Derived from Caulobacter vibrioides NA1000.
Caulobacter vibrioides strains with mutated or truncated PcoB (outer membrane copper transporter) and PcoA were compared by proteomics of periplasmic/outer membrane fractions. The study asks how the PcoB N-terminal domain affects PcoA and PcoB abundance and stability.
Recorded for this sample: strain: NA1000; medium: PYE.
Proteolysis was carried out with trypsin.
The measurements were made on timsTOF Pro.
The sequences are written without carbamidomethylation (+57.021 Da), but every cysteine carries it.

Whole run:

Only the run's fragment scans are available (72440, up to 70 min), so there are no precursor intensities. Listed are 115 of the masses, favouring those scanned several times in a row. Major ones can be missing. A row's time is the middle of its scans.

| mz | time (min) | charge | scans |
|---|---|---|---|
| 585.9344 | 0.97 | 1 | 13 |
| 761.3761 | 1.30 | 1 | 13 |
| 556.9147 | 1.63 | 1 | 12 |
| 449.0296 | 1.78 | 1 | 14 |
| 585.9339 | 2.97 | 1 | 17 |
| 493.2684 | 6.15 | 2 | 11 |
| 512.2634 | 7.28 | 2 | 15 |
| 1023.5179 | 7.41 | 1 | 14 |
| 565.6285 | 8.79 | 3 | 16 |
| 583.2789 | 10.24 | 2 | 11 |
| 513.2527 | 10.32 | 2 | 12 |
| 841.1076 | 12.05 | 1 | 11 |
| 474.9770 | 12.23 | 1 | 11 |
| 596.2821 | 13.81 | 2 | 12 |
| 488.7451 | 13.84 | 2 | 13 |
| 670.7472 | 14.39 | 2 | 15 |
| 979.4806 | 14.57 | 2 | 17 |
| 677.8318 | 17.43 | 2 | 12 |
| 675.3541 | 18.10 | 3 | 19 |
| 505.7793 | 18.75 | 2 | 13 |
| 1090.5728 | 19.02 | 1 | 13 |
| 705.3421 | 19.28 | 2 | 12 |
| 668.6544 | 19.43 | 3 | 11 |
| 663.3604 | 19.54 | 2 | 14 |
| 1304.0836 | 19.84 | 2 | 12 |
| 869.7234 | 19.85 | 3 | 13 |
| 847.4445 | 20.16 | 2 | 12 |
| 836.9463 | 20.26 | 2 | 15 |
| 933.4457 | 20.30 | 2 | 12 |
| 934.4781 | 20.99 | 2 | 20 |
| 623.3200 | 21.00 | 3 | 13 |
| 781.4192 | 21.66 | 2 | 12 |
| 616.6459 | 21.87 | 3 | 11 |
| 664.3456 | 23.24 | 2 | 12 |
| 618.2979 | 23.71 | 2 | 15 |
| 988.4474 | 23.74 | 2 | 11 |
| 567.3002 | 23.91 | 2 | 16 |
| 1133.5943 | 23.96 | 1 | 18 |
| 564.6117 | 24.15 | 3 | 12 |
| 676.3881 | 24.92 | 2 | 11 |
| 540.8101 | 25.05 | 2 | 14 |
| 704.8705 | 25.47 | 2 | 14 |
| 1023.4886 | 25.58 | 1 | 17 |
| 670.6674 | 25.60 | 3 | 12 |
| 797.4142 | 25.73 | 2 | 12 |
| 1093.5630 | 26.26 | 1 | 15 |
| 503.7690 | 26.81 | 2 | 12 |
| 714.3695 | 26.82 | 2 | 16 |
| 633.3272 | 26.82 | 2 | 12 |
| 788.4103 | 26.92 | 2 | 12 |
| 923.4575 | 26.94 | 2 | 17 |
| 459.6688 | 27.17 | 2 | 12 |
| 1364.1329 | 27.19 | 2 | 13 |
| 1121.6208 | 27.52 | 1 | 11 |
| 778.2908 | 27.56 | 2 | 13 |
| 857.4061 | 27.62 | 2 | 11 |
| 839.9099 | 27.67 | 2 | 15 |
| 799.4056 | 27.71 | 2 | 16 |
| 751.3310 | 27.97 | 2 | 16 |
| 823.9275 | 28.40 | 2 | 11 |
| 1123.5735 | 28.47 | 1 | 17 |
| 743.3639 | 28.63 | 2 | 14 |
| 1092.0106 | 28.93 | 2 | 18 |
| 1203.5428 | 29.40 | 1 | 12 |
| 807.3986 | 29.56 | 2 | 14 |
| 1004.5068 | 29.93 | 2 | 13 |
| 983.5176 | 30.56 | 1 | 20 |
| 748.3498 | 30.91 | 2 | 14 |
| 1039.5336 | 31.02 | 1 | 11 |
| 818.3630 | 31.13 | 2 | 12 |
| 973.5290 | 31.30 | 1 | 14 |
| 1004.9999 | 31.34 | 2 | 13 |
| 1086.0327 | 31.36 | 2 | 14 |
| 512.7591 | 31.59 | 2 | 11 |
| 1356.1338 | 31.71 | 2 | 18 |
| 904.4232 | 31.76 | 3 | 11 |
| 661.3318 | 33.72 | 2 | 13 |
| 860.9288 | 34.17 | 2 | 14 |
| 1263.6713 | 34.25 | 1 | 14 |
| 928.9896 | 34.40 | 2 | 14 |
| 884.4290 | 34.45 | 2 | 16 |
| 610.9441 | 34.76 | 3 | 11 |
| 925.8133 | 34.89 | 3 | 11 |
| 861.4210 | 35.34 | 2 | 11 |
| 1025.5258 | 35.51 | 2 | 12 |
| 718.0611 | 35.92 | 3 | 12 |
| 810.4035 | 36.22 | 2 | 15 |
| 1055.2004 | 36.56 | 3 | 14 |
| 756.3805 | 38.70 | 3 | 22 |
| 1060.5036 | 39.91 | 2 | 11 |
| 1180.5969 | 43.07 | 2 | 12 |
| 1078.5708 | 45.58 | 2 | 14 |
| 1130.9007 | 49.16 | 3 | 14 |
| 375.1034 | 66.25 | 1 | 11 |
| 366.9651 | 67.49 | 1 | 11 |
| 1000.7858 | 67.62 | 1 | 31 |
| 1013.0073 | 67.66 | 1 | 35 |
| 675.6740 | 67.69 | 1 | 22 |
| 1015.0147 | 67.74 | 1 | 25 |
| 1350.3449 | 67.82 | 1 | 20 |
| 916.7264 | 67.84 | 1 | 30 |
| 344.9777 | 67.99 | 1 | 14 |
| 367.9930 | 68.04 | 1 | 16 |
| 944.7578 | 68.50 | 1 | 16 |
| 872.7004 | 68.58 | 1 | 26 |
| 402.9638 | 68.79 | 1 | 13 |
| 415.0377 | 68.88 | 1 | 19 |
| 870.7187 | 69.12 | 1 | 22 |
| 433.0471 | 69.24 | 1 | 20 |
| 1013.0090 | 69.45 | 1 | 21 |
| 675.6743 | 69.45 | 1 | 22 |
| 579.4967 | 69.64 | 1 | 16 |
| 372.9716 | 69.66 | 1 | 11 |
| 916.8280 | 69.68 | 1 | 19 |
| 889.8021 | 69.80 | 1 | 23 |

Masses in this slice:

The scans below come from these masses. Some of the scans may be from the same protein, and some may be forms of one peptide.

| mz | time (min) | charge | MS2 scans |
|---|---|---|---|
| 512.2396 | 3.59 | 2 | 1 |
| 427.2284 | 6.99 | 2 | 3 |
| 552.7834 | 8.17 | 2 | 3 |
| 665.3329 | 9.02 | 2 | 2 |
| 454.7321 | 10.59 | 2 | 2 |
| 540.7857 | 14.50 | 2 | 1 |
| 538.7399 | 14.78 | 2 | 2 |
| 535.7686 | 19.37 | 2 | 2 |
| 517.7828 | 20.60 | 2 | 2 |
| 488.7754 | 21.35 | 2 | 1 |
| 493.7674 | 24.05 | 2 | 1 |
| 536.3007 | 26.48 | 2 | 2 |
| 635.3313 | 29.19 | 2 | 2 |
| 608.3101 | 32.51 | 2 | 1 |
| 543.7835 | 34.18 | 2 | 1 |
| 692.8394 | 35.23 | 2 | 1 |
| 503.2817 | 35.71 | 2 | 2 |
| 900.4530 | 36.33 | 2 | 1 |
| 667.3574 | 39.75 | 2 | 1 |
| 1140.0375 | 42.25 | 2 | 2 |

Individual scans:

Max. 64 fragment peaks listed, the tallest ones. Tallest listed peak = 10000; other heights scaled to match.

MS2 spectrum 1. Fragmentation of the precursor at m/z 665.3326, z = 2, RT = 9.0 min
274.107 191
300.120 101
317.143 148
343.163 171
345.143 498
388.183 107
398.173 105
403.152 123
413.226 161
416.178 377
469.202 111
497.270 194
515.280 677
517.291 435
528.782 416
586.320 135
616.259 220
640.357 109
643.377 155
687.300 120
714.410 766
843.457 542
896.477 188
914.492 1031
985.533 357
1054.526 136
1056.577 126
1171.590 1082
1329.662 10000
Marked peaks: 274.11 = b3 | 343.16 = int. AAAE | 345.14 = b4 | 388.18 = a5 | 398.17 = b5-H2O | 413.23 = y8-H2O++ | 416.18 = b5 | 469.20 = b6-H2O | 497.27 = y5-H2O | 515.28 = y5 | 528.78 = y11++ | 616.26 = b7 | 643.38 = y6 | 687.30 = b8 | 714.41 = y7 | 843.46 = y8 | 896.48 = y9-H2O | 914.49 = y9 | 985.53 = y10 | 1054.53 = b12 | 1056.58 = y11 | 1171.59 = y12 | 1329.66 = precursor
Putative peptide: SADAAAEAKPAAEK
Certainty: 99%
Next best: -
Source protein: TonB-dependent receptor (CCNA_03249, A0A0H3CBW4)

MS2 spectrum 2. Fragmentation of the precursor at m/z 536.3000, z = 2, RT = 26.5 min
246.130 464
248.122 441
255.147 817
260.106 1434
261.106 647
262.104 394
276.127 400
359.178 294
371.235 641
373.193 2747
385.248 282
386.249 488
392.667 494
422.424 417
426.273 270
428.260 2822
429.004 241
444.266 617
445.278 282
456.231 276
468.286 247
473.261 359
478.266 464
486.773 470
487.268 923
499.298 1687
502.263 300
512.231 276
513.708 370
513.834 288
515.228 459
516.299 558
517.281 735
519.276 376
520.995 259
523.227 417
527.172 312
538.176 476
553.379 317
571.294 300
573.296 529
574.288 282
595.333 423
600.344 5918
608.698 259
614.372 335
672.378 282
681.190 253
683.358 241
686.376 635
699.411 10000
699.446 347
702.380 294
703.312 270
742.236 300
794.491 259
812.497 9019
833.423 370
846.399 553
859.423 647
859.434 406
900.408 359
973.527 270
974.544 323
Marked peaks: 255.15 = y2-NH3 | 260.11 = b2 | 371.24 = y3 | 373.19 = b3 | 428.26 = y4 | 486.77 = y9++ | 499.30 = y5 | 600.34 = y6 | 683.36 = b7-H2O | 699.41 = y7 | 794.49 = y8-H2O | 812.50 = y8
Putative peptide: VCIVTAGVPR
Certainty: 99%
Next best: -
Source protein: Malate dehydrogenase (mdh, B8GVT2)

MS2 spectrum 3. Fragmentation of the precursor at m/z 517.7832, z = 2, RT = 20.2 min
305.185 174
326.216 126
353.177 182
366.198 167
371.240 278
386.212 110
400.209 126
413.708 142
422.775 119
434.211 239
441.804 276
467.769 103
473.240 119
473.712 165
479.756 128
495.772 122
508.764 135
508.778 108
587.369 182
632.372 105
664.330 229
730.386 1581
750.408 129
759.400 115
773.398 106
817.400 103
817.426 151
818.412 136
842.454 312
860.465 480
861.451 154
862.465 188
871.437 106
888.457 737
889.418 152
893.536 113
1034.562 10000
Marked peaks: 305.19 = y3 | 371.24 = b3 | 400.21 = b7-H2O++ | 473.24 = int. LPFD | 508.78 = precursor-H2O++ | 664.33 = y6 | 730.39 = b6 | 759.40 = y7-H2O | 817.43 = b7 | 860.47 = a8 | 871.44 = b8-NH3 | 888.46 = b8 | 1034.56 = precursor
Putative peptide: TRLPFDSAK
Certainty: 98%
Next best: -
Source protein: TonB-dependent receptor (CCNA_00827, A0A0H3C7W6)

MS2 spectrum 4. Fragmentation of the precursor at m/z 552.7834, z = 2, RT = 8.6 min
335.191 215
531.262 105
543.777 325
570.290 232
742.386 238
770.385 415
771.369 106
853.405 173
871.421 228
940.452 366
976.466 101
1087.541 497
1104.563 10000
Marked peaks: -
Putative peptide: unassigned

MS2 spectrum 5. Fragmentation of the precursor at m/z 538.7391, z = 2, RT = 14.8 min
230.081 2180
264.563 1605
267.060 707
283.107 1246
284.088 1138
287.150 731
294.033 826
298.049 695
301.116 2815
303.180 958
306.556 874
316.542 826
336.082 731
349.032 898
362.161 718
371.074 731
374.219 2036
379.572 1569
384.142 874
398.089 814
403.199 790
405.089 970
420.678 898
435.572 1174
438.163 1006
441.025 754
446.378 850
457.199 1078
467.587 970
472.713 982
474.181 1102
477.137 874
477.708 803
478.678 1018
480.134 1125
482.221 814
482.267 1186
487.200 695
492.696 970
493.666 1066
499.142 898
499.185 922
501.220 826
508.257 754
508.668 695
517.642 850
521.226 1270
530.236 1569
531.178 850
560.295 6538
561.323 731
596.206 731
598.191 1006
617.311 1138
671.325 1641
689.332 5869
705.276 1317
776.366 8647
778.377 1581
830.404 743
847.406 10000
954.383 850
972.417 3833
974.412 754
Marked peaks: 230.08 = b2 | 283.11 = b3-H2O | 284.09 = b3-NH3 | 301.12 = b3 | 303.18 = y2 | 374.22 = y3 | 472.71 = y8-H2O++ | 499.19 = b5-H2O | 530.24 = precursor-NH3++ | 560.30 = y4 | 671.33 = y5-H2O | 689.33 = y5 | 776.37 = y6 | 847.41 = y7
Putative peptide: NDASEWAQR
Certainty: 99%
Next best: -
Source protein: TonB-dependent receptor (CCNA_00827, A0A0H3C7W6)

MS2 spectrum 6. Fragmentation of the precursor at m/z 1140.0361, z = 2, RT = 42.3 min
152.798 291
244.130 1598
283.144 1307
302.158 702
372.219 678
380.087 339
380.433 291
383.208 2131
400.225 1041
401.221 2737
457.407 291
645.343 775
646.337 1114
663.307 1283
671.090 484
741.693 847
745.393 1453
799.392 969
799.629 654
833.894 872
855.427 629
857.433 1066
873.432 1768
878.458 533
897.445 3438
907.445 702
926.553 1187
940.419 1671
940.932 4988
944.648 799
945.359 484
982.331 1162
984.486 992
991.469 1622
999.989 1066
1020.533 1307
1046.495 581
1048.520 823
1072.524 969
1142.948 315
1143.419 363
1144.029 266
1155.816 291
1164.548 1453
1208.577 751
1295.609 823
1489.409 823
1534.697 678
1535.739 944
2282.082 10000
Marked peaks: 244.13 = b3 | 283.14 = b4-H2O | 400.23 = b5 | 401.22 = int. GVPF | 745.39 = b8 | 855.43 = b9-H2O | 873.43 = b9 | 897.45 = y8 | 940.42 = y17++ | 984.49 = y9 | 1208.58 = b12 | 1295.61 = b13 | 1534.70 = y14
Putative peptide: TAAGVPFTQDGYSSYGLGNAFR
Certainty: 90%
Next best: -
Source protein: TonB-dependent receptor (CCNA_03249, A0A0H3CBW4)

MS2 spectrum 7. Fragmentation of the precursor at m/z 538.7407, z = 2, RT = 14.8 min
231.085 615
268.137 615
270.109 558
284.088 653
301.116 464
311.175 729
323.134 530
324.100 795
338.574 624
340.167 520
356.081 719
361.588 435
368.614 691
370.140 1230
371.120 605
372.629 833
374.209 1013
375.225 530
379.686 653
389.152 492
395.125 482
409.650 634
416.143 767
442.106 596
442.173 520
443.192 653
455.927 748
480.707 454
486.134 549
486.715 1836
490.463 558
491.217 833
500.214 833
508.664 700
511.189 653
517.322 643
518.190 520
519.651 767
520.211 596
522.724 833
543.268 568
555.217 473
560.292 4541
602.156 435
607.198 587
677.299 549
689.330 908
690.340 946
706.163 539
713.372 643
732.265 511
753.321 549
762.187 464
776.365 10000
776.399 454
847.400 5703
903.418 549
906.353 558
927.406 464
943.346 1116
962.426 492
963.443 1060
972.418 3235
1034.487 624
Same precursor as scan 5 and at about the same time. Shared peaks include scan 5's b3, y3, y4, y5, y6 and y7.
Marked peaks: 284.09 = b3-NH3 | 301.12 = b3 | 370.14 = b4-H2O | 371.12 = b4-NH3 | 374.21 = y3 | 379.69 = y6-H2O++ | 543.27 = y4-NH3 | 560.29 = y4 | 689.33 = y5 | 776.37 = y6 | 847.40 = y7 | 962.43 = y8
Putative peptide: NDASEWAQR
Certainty: 99%
Next best: -
Source protein: TonB-dependent receptor (CCNA_00827, A0A0H3C7W6)

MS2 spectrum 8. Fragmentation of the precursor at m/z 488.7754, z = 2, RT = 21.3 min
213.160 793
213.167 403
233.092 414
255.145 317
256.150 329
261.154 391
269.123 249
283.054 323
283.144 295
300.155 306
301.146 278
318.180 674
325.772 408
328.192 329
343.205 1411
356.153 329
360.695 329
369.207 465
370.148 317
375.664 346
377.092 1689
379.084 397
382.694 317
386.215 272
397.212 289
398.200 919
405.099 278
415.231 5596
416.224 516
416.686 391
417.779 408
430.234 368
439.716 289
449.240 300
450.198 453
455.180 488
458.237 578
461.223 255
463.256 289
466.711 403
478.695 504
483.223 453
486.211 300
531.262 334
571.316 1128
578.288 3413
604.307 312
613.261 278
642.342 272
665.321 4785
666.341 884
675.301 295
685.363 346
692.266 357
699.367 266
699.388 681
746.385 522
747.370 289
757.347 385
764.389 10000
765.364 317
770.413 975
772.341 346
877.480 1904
Marked peaks: 213.16 = b2 | 261.15 = y2 | 269.12 = int. PGN | 301.15 = y3-NH3 | 318.18 = y3 | 382.69 = y7++ | 398.20 = y4-NH3 | 415.23 = y4 | 430.23 = y8-H2O++ | 463.26 = int. LVSY | 578.29 = y5 | 665.32 = y6 | 746.39 = y7-H2O | 747.37 = y7-NH3 | 764.39 = y7 | 877.48 = y8
Putative peptide: VLVSYPGNK
Certainty: 99%
Next best: -
Source protein: TonB-dependent receptor (CCNA_00827, A0A0H3C7W6)

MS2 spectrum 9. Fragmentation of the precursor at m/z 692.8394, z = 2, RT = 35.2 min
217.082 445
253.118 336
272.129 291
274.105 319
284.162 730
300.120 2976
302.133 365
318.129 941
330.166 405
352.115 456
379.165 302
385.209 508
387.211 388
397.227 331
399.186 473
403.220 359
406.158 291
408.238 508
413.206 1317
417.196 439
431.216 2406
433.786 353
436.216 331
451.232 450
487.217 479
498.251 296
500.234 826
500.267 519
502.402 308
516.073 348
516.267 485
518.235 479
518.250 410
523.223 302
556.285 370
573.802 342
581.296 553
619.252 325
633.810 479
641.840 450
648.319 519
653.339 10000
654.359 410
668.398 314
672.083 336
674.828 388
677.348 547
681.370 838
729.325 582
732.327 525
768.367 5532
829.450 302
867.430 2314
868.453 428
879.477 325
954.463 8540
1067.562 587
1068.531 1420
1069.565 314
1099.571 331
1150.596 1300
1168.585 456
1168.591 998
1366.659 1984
Marked peaks: 217.08 = b2 | 300.12 = b3-H2O | 302.13 = int. SVD | 318.13 = b3 | 330.17 = int. DTI | 399.19 = int. SVDP | 403.22 = a4 | 413.21 = b4-H2O | 417.20 = int. DTIS | 431.22 = b4 | 500.23 = b5-H2O | 518.25 = b5 | 556.29 = y4 | 633.81 = y11-NH3++ | 653.34 = y5 | 732.33 = b7 | 768.37 = y6 | 867.43 = y7 | 954.46 = y8 | 1067.56 = y9 | 1150.60 = y10-H2O | 1168.59 = y10
Putative peptide: TDTISVDPYFAR
Certainty: 99%
Next best: -
Source protein: TonB-dependent receptor (CCNA_00827, A0A0H3C7W6)

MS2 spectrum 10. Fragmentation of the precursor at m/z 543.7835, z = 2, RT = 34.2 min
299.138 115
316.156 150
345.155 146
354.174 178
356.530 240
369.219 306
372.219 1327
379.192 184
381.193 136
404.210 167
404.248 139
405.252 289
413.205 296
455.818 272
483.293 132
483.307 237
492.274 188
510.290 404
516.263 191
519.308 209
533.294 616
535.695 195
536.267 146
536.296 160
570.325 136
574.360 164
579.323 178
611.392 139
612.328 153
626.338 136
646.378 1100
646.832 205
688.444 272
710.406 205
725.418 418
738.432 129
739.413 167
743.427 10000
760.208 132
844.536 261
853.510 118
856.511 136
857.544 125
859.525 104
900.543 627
Marked peaks: 316.16 = a3 | 372.22 = y7++ | 404.25 = y4 | 510.29 = int. PLEGL | 516.26 = y5-NH3 | 533.29 = y5 | 536.27 = b5-H2O | 646.38 = y6 | 725.42 = y7-H2O | 743.43 = y7 | 856.51 = y8
Putative peptide: DDLPLEGLSK
Certainty: 99%
Next best: -
Source protein: TonB-dependent receptor (CCNA_00827, A0A0H3C7W6)

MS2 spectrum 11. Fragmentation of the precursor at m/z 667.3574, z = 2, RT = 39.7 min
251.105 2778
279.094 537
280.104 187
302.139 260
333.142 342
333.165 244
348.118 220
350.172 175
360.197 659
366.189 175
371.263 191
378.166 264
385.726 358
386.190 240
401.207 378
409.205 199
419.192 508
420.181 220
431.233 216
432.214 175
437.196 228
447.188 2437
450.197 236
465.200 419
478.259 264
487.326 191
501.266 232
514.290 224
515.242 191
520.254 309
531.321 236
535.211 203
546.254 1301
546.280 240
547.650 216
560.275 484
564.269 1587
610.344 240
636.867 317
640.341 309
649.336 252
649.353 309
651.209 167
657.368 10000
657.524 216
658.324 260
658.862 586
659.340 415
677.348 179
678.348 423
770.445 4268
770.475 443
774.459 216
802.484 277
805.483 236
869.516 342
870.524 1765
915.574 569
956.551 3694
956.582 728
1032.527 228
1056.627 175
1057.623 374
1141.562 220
Marked peaks: 251.11 = a2 | 279.09 = b2 | 350.17 = a3 | 360.20 = y3 | 378.17 = b3 | 385.73 = y7++ | 447.19 = b4-H2O | 465.20 = b4 | 546.25 = b5-H2O | 564.27 = b5 | 640.34 = y6-NH3 | 649.35 = a6 | 657.37 = y6 | 659.34 = b6-H2O | 677.35 = b6 | 770.45 = y7 | 869.52 = y8 | 956.55 = y9
Putative peptide: DYVSVLPSLNAR
Certainty: 99%
Next best: -
Source protein: TonB-dependent receptor (CCNA_00827, A0A0H3C7W6)

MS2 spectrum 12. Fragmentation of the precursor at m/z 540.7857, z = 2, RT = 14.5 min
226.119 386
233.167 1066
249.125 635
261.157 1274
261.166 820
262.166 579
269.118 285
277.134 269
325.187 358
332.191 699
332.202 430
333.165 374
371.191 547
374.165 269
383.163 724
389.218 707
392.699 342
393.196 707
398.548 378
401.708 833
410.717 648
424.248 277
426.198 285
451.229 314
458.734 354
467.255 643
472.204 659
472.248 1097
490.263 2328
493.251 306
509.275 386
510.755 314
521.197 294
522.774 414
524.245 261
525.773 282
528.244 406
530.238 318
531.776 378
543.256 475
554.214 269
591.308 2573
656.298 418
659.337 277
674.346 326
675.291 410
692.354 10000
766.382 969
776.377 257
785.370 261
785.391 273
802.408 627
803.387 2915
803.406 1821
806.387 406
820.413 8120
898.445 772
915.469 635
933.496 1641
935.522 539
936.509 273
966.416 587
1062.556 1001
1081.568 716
Marked peaks: 233.17 = a2 | 261.16 = b2 | 332.19 = y3 | 389.22 = b3 | 401.71 = y8-H2O++ | 410.72 = y8++ | 458.73 = y9-NH3++ | 467.26 = y9++ | 472.25 = b4-H2O | 490.26 = b4 | 531.78 = precursor-H2O++ | 591.31 = b5 | 674.35 = y7-H2O | 692.35 = y7 | 802.41 = b8-H2O | 803.39 = b8-NH3 | 820.41 = b8 | 933.50 = y9
Putative peptide: FLQTTSAANK
Certainty: 99%
Next best: -
Source protein: TonB-dependent receptor (CCNA_00827, A0A0H3C7W6)

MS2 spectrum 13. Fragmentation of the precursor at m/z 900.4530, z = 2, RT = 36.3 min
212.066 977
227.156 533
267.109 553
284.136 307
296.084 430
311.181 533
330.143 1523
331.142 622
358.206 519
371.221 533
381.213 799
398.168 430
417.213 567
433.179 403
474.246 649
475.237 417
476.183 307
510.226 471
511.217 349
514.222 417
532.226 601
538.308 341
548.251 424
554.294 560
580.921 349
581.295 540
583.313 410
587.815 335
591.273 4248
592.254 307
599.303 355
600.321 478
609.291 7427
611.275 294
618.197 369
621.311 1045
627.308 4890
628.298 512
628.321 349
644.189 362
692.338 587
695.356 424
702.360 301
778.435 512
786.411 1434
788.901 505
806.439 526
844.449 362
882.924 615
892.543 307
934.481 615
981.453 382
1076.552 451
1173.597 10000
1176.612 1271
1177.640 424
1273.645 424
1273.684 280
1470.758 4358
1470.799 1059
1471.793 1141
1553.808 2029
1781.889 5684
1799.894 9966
Marked peaks: 212.07 = b2-NH3 | 330.14 = b3 | 417.21 = y4 | 474.25 = y5 | 510.23 = b5-H2O | 511.22 = b5-NH3 | 609.29 = b6-H2O | 621.31 = y6 | 627.31 = b6 | 628.32 = y13-NH3++ | 692.34 = y7 | 786.41 = y16++ | 934.48 = y9 | 1076.55 = y11 | 1173.60 = y12 | 1470.76 = y15 | 1553.81 = y16-H2O | 1799.89 = precursor
Putative peptide: NNTPTVPAAELAFGNGAR
Certainty: 99%
Next best: -
Source protein: TonB-dependent receptor (CCNA_00827, A0A0H3C7W6)

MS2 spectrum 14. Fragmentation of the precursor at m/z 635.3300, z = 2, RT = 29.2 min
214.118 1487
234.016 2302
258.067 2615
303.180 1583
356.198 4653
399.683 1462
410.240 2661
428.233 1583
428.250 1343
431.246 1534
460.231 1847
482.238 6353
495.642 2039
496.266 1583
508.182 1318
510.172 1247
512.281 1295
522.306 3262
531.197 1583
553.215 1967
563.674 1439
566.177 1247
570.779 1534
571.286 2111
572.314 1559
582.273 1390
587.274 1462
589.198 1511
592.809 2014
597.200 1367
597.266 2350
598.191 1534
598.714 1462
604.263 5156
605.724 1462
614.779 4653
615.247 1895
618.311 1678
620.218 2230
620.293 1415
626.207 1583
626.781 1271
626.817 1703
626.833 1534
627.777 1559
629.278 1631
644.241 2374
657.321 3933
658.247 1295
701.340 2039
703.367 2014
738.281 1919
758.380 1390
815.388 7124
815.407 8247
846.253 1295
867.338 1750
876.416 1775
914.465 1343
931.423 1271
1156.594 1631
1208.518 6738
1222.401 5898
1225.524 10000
Marked peaks: 356.20 = b4 | 482.24 = y4 | 512.28 = b6 | 626.82 = precursor-NH3++ | 758.38 = y6 | 815.41 = y7 | 914.47 = y8 | 1156.59 = y11
Putative peptide: LGANVGYLGYSR
Certainty: 90%
Next best: -
Source protein: Cell envelope integrity protein EipA (eipA, A0A0H3C6G3)

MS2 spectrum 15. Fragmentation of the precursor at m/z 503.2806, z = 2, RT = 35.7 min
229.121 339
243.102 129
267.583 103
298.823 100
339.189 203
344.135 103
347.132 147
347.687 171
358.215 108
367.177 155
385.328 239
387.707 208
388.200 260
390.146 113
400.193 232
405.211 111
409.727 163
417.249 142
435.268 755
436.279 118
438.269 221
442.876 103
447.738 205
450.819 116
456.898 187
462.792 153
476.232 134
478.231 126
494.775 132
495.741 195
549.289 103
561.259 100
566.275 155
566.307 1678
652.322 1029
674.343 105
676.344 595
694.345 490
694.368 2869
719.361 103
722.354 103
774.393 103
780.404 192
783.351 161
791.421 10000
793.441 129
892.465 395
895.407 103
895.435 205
Marked peaks: 347.69 = y5++ | 435.27 = y3 | 566.31 = y4 | 694.37 = y5 | 774.39 = y6-NH3 | 791.42 = y6 | 892.47 = y7
Putative peptide: ITPQMFLR
Certainty: 99%
Next best: -
Source protein: TonB-dependent receptor (CCNA_00827, A0A0H3C7W6)

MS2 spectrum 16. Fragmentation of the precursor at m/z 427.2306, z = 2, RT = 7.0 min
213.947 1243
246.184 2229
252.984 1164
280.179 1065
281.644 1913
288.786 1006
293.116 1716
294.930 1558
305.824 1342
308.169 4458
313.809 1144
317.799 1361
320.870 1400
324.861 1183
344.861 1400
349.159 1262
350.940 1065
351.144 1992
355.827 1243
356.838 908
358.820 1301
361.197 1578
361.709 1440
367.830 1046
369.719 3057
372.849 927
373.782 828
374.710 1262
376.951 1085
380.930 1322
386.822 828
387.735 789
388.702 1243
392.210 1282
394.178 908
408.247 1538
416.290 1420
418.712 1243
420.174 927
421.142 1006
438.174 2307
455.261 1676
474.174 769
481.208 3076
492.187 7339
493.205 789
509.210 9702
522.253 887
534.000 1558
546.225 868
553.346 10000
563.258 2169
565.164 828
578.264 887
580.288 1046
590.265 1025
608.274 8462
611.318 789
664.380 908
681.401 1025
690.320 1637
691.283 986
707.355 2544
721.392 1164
Marked peaks: 246.18 = y2 | 361.20 = y7-NH3++ | 369.72 = y7++ | 416.29 = y4 | 418.71 = precursor-NH3++ | 421.14 = b4-NH3 | 438.17 = b4 | 492.19 = b5-NH3 | 509.21 = b5 | 553.35 = y5 | 580.29 = a6 | 590.27 = b6-H2O | 608.27 = b6 | 664.38 = y6-NH3 | 681.40 = y6 | 690.32 = b7-NH3 | 707.36 = b7 | 721.39 = y7-NH3
Putative peptide: DGQHAVVK
Certainty: 99%
Next best: -
Source protein: TonB-dependent receptor (CCNA_03249, A0A0H3CBW4)

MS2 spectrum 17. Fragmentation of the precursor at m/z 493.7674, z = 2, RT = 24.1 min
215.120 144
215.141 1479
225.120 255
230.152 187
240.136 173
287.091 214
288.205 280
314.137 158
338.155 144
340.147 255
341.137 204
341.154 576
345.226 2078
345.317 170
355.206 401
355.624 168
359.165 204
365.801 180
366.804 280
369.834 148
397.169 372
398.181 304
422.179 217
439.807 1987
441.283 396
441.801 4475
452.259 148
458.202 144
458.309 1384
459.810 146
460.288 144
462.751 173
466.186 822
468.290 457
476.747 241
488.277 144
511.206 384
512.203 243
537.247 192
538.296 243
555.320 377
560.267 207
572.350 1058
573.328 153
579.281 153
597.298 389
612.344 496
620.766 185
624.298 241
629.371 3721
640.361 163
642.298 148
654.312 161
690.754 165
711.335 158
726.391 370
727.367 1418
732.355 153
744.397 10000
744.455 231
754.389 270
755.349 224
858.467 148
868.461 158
Marked peaks: 215.14 = a2 | 225.12 = b2-H2O | 288.21 = y2 | 340.15 = b3-H2O | 345.23 = y3 | 397.17 = b4-H2O | 441.28 = y4-NH3 | 458.31 = y4 | 511.21 = b5-H2O | 512.20 = b5-NH3 | 555.32 = y5-NH3 | 572.35 = y5 | 612.34 = y6-NH3 | 624.30 = b6-H2O | 629.37 = y6 | 642.30 = b6 | 726.39 = y7-H2O | 727.37 = y7-NH3 | 744.40 = y7
Putative peptide: EIDGNIGLR
Certainty: 99%
Next best: -
Source protein: TonB-dependent receptor (CCNA_00827, A0A0H3C7W6)

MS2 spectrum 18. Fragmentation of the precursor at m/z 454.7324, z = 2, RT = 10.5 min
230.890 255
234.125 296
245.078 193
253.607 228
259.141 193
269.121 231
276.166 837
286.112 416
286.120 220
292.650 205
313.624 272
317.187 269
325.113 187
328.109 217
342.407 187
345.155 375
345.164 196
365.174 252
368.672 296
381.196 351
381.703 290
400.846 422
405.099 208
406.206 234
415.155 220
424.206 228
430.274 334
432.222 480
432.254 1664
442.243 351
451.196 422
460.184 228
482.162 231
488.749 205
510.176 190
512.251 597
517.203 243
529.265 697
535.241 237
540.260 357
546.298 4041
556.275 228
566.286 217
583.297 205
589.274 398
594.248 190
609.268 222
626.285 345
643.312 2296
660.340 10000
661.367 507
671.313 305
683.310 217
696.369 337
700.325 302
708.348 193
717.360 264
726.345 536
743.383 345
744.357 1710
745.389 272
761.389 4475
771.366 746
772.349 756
Marked peaks: 259.14 = y2-NH3 | 276.17 = y2 | 286.11 = int. NNG | 345.16 = b3-H2O | 381.20 = y7++ | 432.25 = y4 | 460.18 = b4-NH3 | 517.20 = b5-NH3 | 529.27 = y5-NH3 | 546.30 = y5 | 643.31 = y6-NH3 | 660.34 = y6 | 743.38 = y7-H2O | 744.36 = y7-NH3 | 761.39 = y7
Putative peptide: FTNNGVTR
Certainty: 99%
Next best: -
Source protein: TonB-dependent receptor (CCNA_00827, A0A0H3C7W6)

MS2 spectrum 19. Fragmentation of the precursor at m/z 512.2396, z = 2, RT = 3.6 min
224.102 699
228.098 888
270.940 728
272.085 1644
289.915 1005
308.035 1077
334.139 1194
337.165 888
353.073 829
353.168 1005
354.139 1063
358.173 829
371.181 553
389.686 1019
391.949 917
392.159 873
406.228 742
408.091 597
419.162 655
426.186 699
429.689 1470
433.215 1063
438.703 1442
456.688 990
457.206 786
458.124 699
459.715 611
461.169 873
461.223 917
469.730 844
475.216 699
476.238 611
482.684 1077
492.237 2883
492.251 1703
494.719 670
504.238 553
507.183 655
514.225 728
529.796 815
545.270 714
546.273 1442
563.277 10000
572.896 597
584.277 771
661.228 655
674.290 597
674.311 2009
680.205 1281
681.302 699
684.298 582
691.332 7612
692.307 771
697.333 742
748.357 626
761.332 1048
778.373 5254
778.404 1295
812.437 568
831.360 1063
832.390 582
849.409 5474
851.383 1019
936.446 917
Marked peaks: 228.10 = b3-H2O | 337.17 = y6-H2O++ | 358.17 = int. ASQA | 389.69 = y7++ | 459.72 = y9-H2O++ | 475.22 = y4-NH3 | 492.24 = y4 | 514.23 = b6-H2O | 545.27 = y5-H2O | 563.28 = y5 | 674.31 = y6-NH3 | 691.33 = y6 | 761.33 = y7-NH3 | 778.37 = y7 | 831.36 = b9-H2O | 832.39 = y8-NH3 | 849.41 = y8 | 936.45 = y9
Putative peptide: SSASQASTER
Certainty: 99%
Next best: -
Source protein: TonB-dependent receptor (CCNA_00827, A0A0H3C7W6)

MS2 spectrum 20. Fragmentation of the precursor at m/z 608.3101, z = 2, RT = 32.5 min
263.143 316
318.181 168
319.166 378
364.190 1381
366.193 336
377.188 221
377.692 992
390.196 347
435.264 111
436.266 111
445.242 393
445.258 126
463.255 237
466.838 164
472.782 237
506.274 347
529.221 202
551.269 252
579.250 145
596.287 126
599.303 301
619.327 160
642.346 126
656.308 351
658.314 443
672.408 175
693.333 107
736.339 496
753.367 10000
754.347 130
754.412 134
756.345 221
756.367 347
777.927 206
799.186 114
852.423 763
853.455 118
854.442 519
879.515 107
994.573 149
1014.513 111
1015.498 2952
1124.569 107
Marked peaks: 364.19 = b3 | 377.19 = y7++ | 445.24 = b4-H2O | 463.26 = b4 | 599.30 = y5 | 656.31 = y6 | 736.34 = y7-NH3 | 753.37 = y7 | 852.42 = y8 | 1015.50 = y9
Putative peptide: TVYVPGGFGYR
Certainty: 99%
Next best: -
Source protein: TonB-dependent receptor (CCNA_00827, A0A0H3C7W6)

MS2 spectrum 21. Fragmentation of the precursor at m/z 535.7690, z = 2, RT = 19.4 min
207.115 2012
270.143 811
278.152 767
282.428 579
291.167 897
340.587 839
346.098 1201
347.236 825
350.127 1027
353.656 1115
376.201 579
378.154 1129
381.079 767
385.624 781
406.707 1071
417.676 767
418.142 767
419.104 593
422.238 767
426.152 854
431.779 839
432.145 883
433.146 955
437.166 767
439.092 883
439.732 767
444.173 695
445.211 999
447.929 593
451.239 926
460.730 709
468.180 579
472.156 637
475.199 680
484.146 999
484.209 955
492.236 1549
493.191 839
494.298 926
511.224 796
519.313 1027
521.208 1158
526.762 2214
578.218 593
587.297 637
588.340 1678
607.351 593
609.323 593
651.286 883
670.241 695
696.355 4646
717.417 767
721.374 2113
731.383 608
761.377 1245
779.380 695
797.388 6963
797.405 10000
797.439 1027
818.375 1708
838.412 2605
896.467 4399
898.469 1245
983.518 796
Marked peaks: 437.17 = int. SDYA | 439.73 = y8-H2O++ | 494.30 = y4 | 526.76 = precursor-H2O++ | 609.32 = y5 | 696.36 = y6 | 797.41 = y7 | 896.47 = y8 | 983.52 = y9
Putative peptide: SSVTSDYALK
Certainty: 99%
Next best: -
Source protein: TonB-dependent receptor (CCNA_00827, A0A0H3C7W6)

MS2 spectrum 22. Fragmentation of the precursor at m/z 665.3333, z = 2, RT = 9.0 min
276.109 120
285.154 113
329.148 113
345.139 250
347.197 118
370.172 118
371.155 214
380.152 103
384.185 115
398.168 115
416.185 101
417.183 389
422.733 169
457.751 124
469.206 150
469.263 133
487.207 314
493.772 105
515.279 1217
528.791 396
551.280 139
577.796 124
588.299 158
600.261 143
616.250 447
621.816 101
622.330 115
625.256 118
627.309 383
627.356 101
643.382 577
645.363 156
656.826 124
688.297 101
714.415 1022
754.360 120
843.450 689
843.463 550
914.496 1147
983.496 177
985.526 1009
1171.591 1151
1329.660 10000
The same precursor as scan 1 and at about the same time. Shared peaks include scan 1's y5, y6, y7, y8, y9, y10, y11++ and y12.
Marked peaks: 329.15 = int. ADAA | 345.14 = b4 | 347.20 = y3 | 398.17 = b5-H2O | 416.19 = b5 | 457.75 = y9++ | 469.21 = b6-H2O | 487.21 = b6 | 515.28 = y5 | 528.79 = y11++ | 577.80 = y12-NH3++ | 616.25 = b7 | 621.82 = y13++ | 643.38 = y6 | 656.83 = precursor-NH3++ | 714.42 = y7 | 843.46 = y8 | 914.50 = y9 | 983.50 = b11 | 985.53 = y10 | 1171.59 = y12 | 1329.66 = precursor
Putative peptide: SADAAAEAKPAAEK
Certainty: 99%
Next best: -
Source protein: TonB-dependent receptor (CCNA_03249, A0A0H3CBW4)

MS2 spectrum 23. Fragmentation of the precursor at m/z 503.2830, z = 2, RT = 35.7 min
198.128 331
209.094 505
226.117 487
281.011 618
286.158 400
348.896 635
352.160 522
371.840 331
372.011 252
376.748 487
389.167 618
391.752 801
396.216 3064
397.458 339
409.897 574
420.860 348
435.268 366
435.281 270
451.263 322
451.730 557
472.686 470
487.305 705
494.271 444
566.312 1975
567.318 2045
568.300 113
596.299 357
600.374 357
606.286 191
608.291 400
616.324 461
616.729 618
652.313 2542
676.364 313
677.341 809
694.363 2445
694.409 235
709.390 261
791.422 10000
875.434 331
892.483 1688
Same precursor as scan 15 and at about the same time. The peaks in common include that scan's y3, y4, y5, y6 and y7.
Marked peaks: 226.12 = int. PQ | 396.22 = y6++ | 435.27 = y3 | 494.27 = precursor-H2O++ | 566.31 = y4 | 677.34 = y5-NH3 | 694.36 = y5 | 791.42 = y6 | 875.43 = y7-NH3 | 892.48 = y7
Putative peptide: ITPQMFLR
Certainty: 99%
Next best: -
Source protein: TonB-dependent receptor (CCNA_00827, A0A0H3C7W6)

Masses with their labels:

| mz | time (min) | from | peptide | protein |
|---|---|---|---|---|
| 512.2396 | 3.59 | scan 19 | SSASQASTER | TonB-dependent receptor (A0A0H3C7W6) |
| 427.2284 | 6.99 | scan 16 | DGQHAVVK | TonB-dependent receptor (A0A0H3CBW4) |
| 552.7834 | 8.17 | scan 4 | not assigned | - |
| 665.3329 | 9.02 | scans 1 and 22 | SADAAAEAKPAAEK | TonB-dependent receptor (A0A0H3CBW4) |
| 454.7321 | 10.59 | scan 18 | FTNNGVTR | TonB-dependent receptor (A0A0H3C7W6) |
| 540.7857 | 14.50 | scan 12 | FLQTTSAANK | TonB-dependent receptor (A0A0H3C7W6) |
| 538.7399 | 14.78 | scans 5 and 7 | NDASEWAQR | TonB-dependent receptor (A0A0H3C7W6) |
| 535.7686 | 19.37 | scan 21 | SSVTSDYALK | TonB-dependent receptor (A0A0H3C7W6) |
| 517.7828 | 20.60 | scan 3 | TRLPFDSAK | TonB-dependent receptor (A0A0H3C7W6) |
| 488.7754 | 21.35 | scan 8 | VLVSYPGNK | TonB-dependent receptor (A0A0H3C7W6) |
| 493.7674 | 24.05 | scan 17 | EIDGNIGLR | TonB-dependent receptor (A0A0H3C7W6) |
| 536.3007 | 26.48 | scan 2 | VCIVTAGVPR | mdh |
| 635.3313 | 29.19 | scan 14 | LGANVGYLGYSR | eipA |
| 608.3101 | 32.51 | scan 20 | TVYVPGGFGYR | TonB-dependent receptor (A0A0H3C7W6) |
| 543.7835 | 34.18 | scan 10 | DDLPLEGLSK | TonB-dependent receptor (A0A0H3C7W6) |
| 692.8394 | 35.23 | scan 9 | TDTISVDPYFAR | TonB-dependent receptor (A0A0H3C7W6) |
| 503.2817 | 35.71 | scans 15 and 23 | ITPQMFLR | TonB-dependent receptor (A0A0H3C7W6) |
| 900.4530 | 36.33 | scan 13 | NNTPTVPAAELAFGNGAR | TonB-dependent receptor (A0A0H3C7W6) |
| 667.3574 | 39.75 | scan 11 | DYVSVLPSLNAR | TonB-dependent receptor (A0A0H3C7W6) |
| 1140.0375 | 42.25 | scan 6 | TAAGVPFTQDGYSSYGLGNAFR | TonB-dependent receptor (A0A0H3CBW4) |

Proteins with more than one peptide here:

- Scans 1, 6, 16 and 22: 3 peptides of TonB-dependent receptor (CCNA_03249, A0A0H3CBW4). These scans cover residues 25-38, 323-330 and 479-500 of its 840 residues.
- Scans 3, 5, 7, 8, 9, 10, 11, 12, 13, 15, 17, 18, 19, 20, 21 and 23: 14 peptides of TonB-dependent receptor (CCNA_00827, A0A0H3C7W6). These scans cover residues 176-184, 236-247, 255-265, 297-306, 359-368, 446-454, 607-615, 632-649, 657-668, 671-678, 780-787, 859-868, 894-903 and 943-951 of its 975 residues.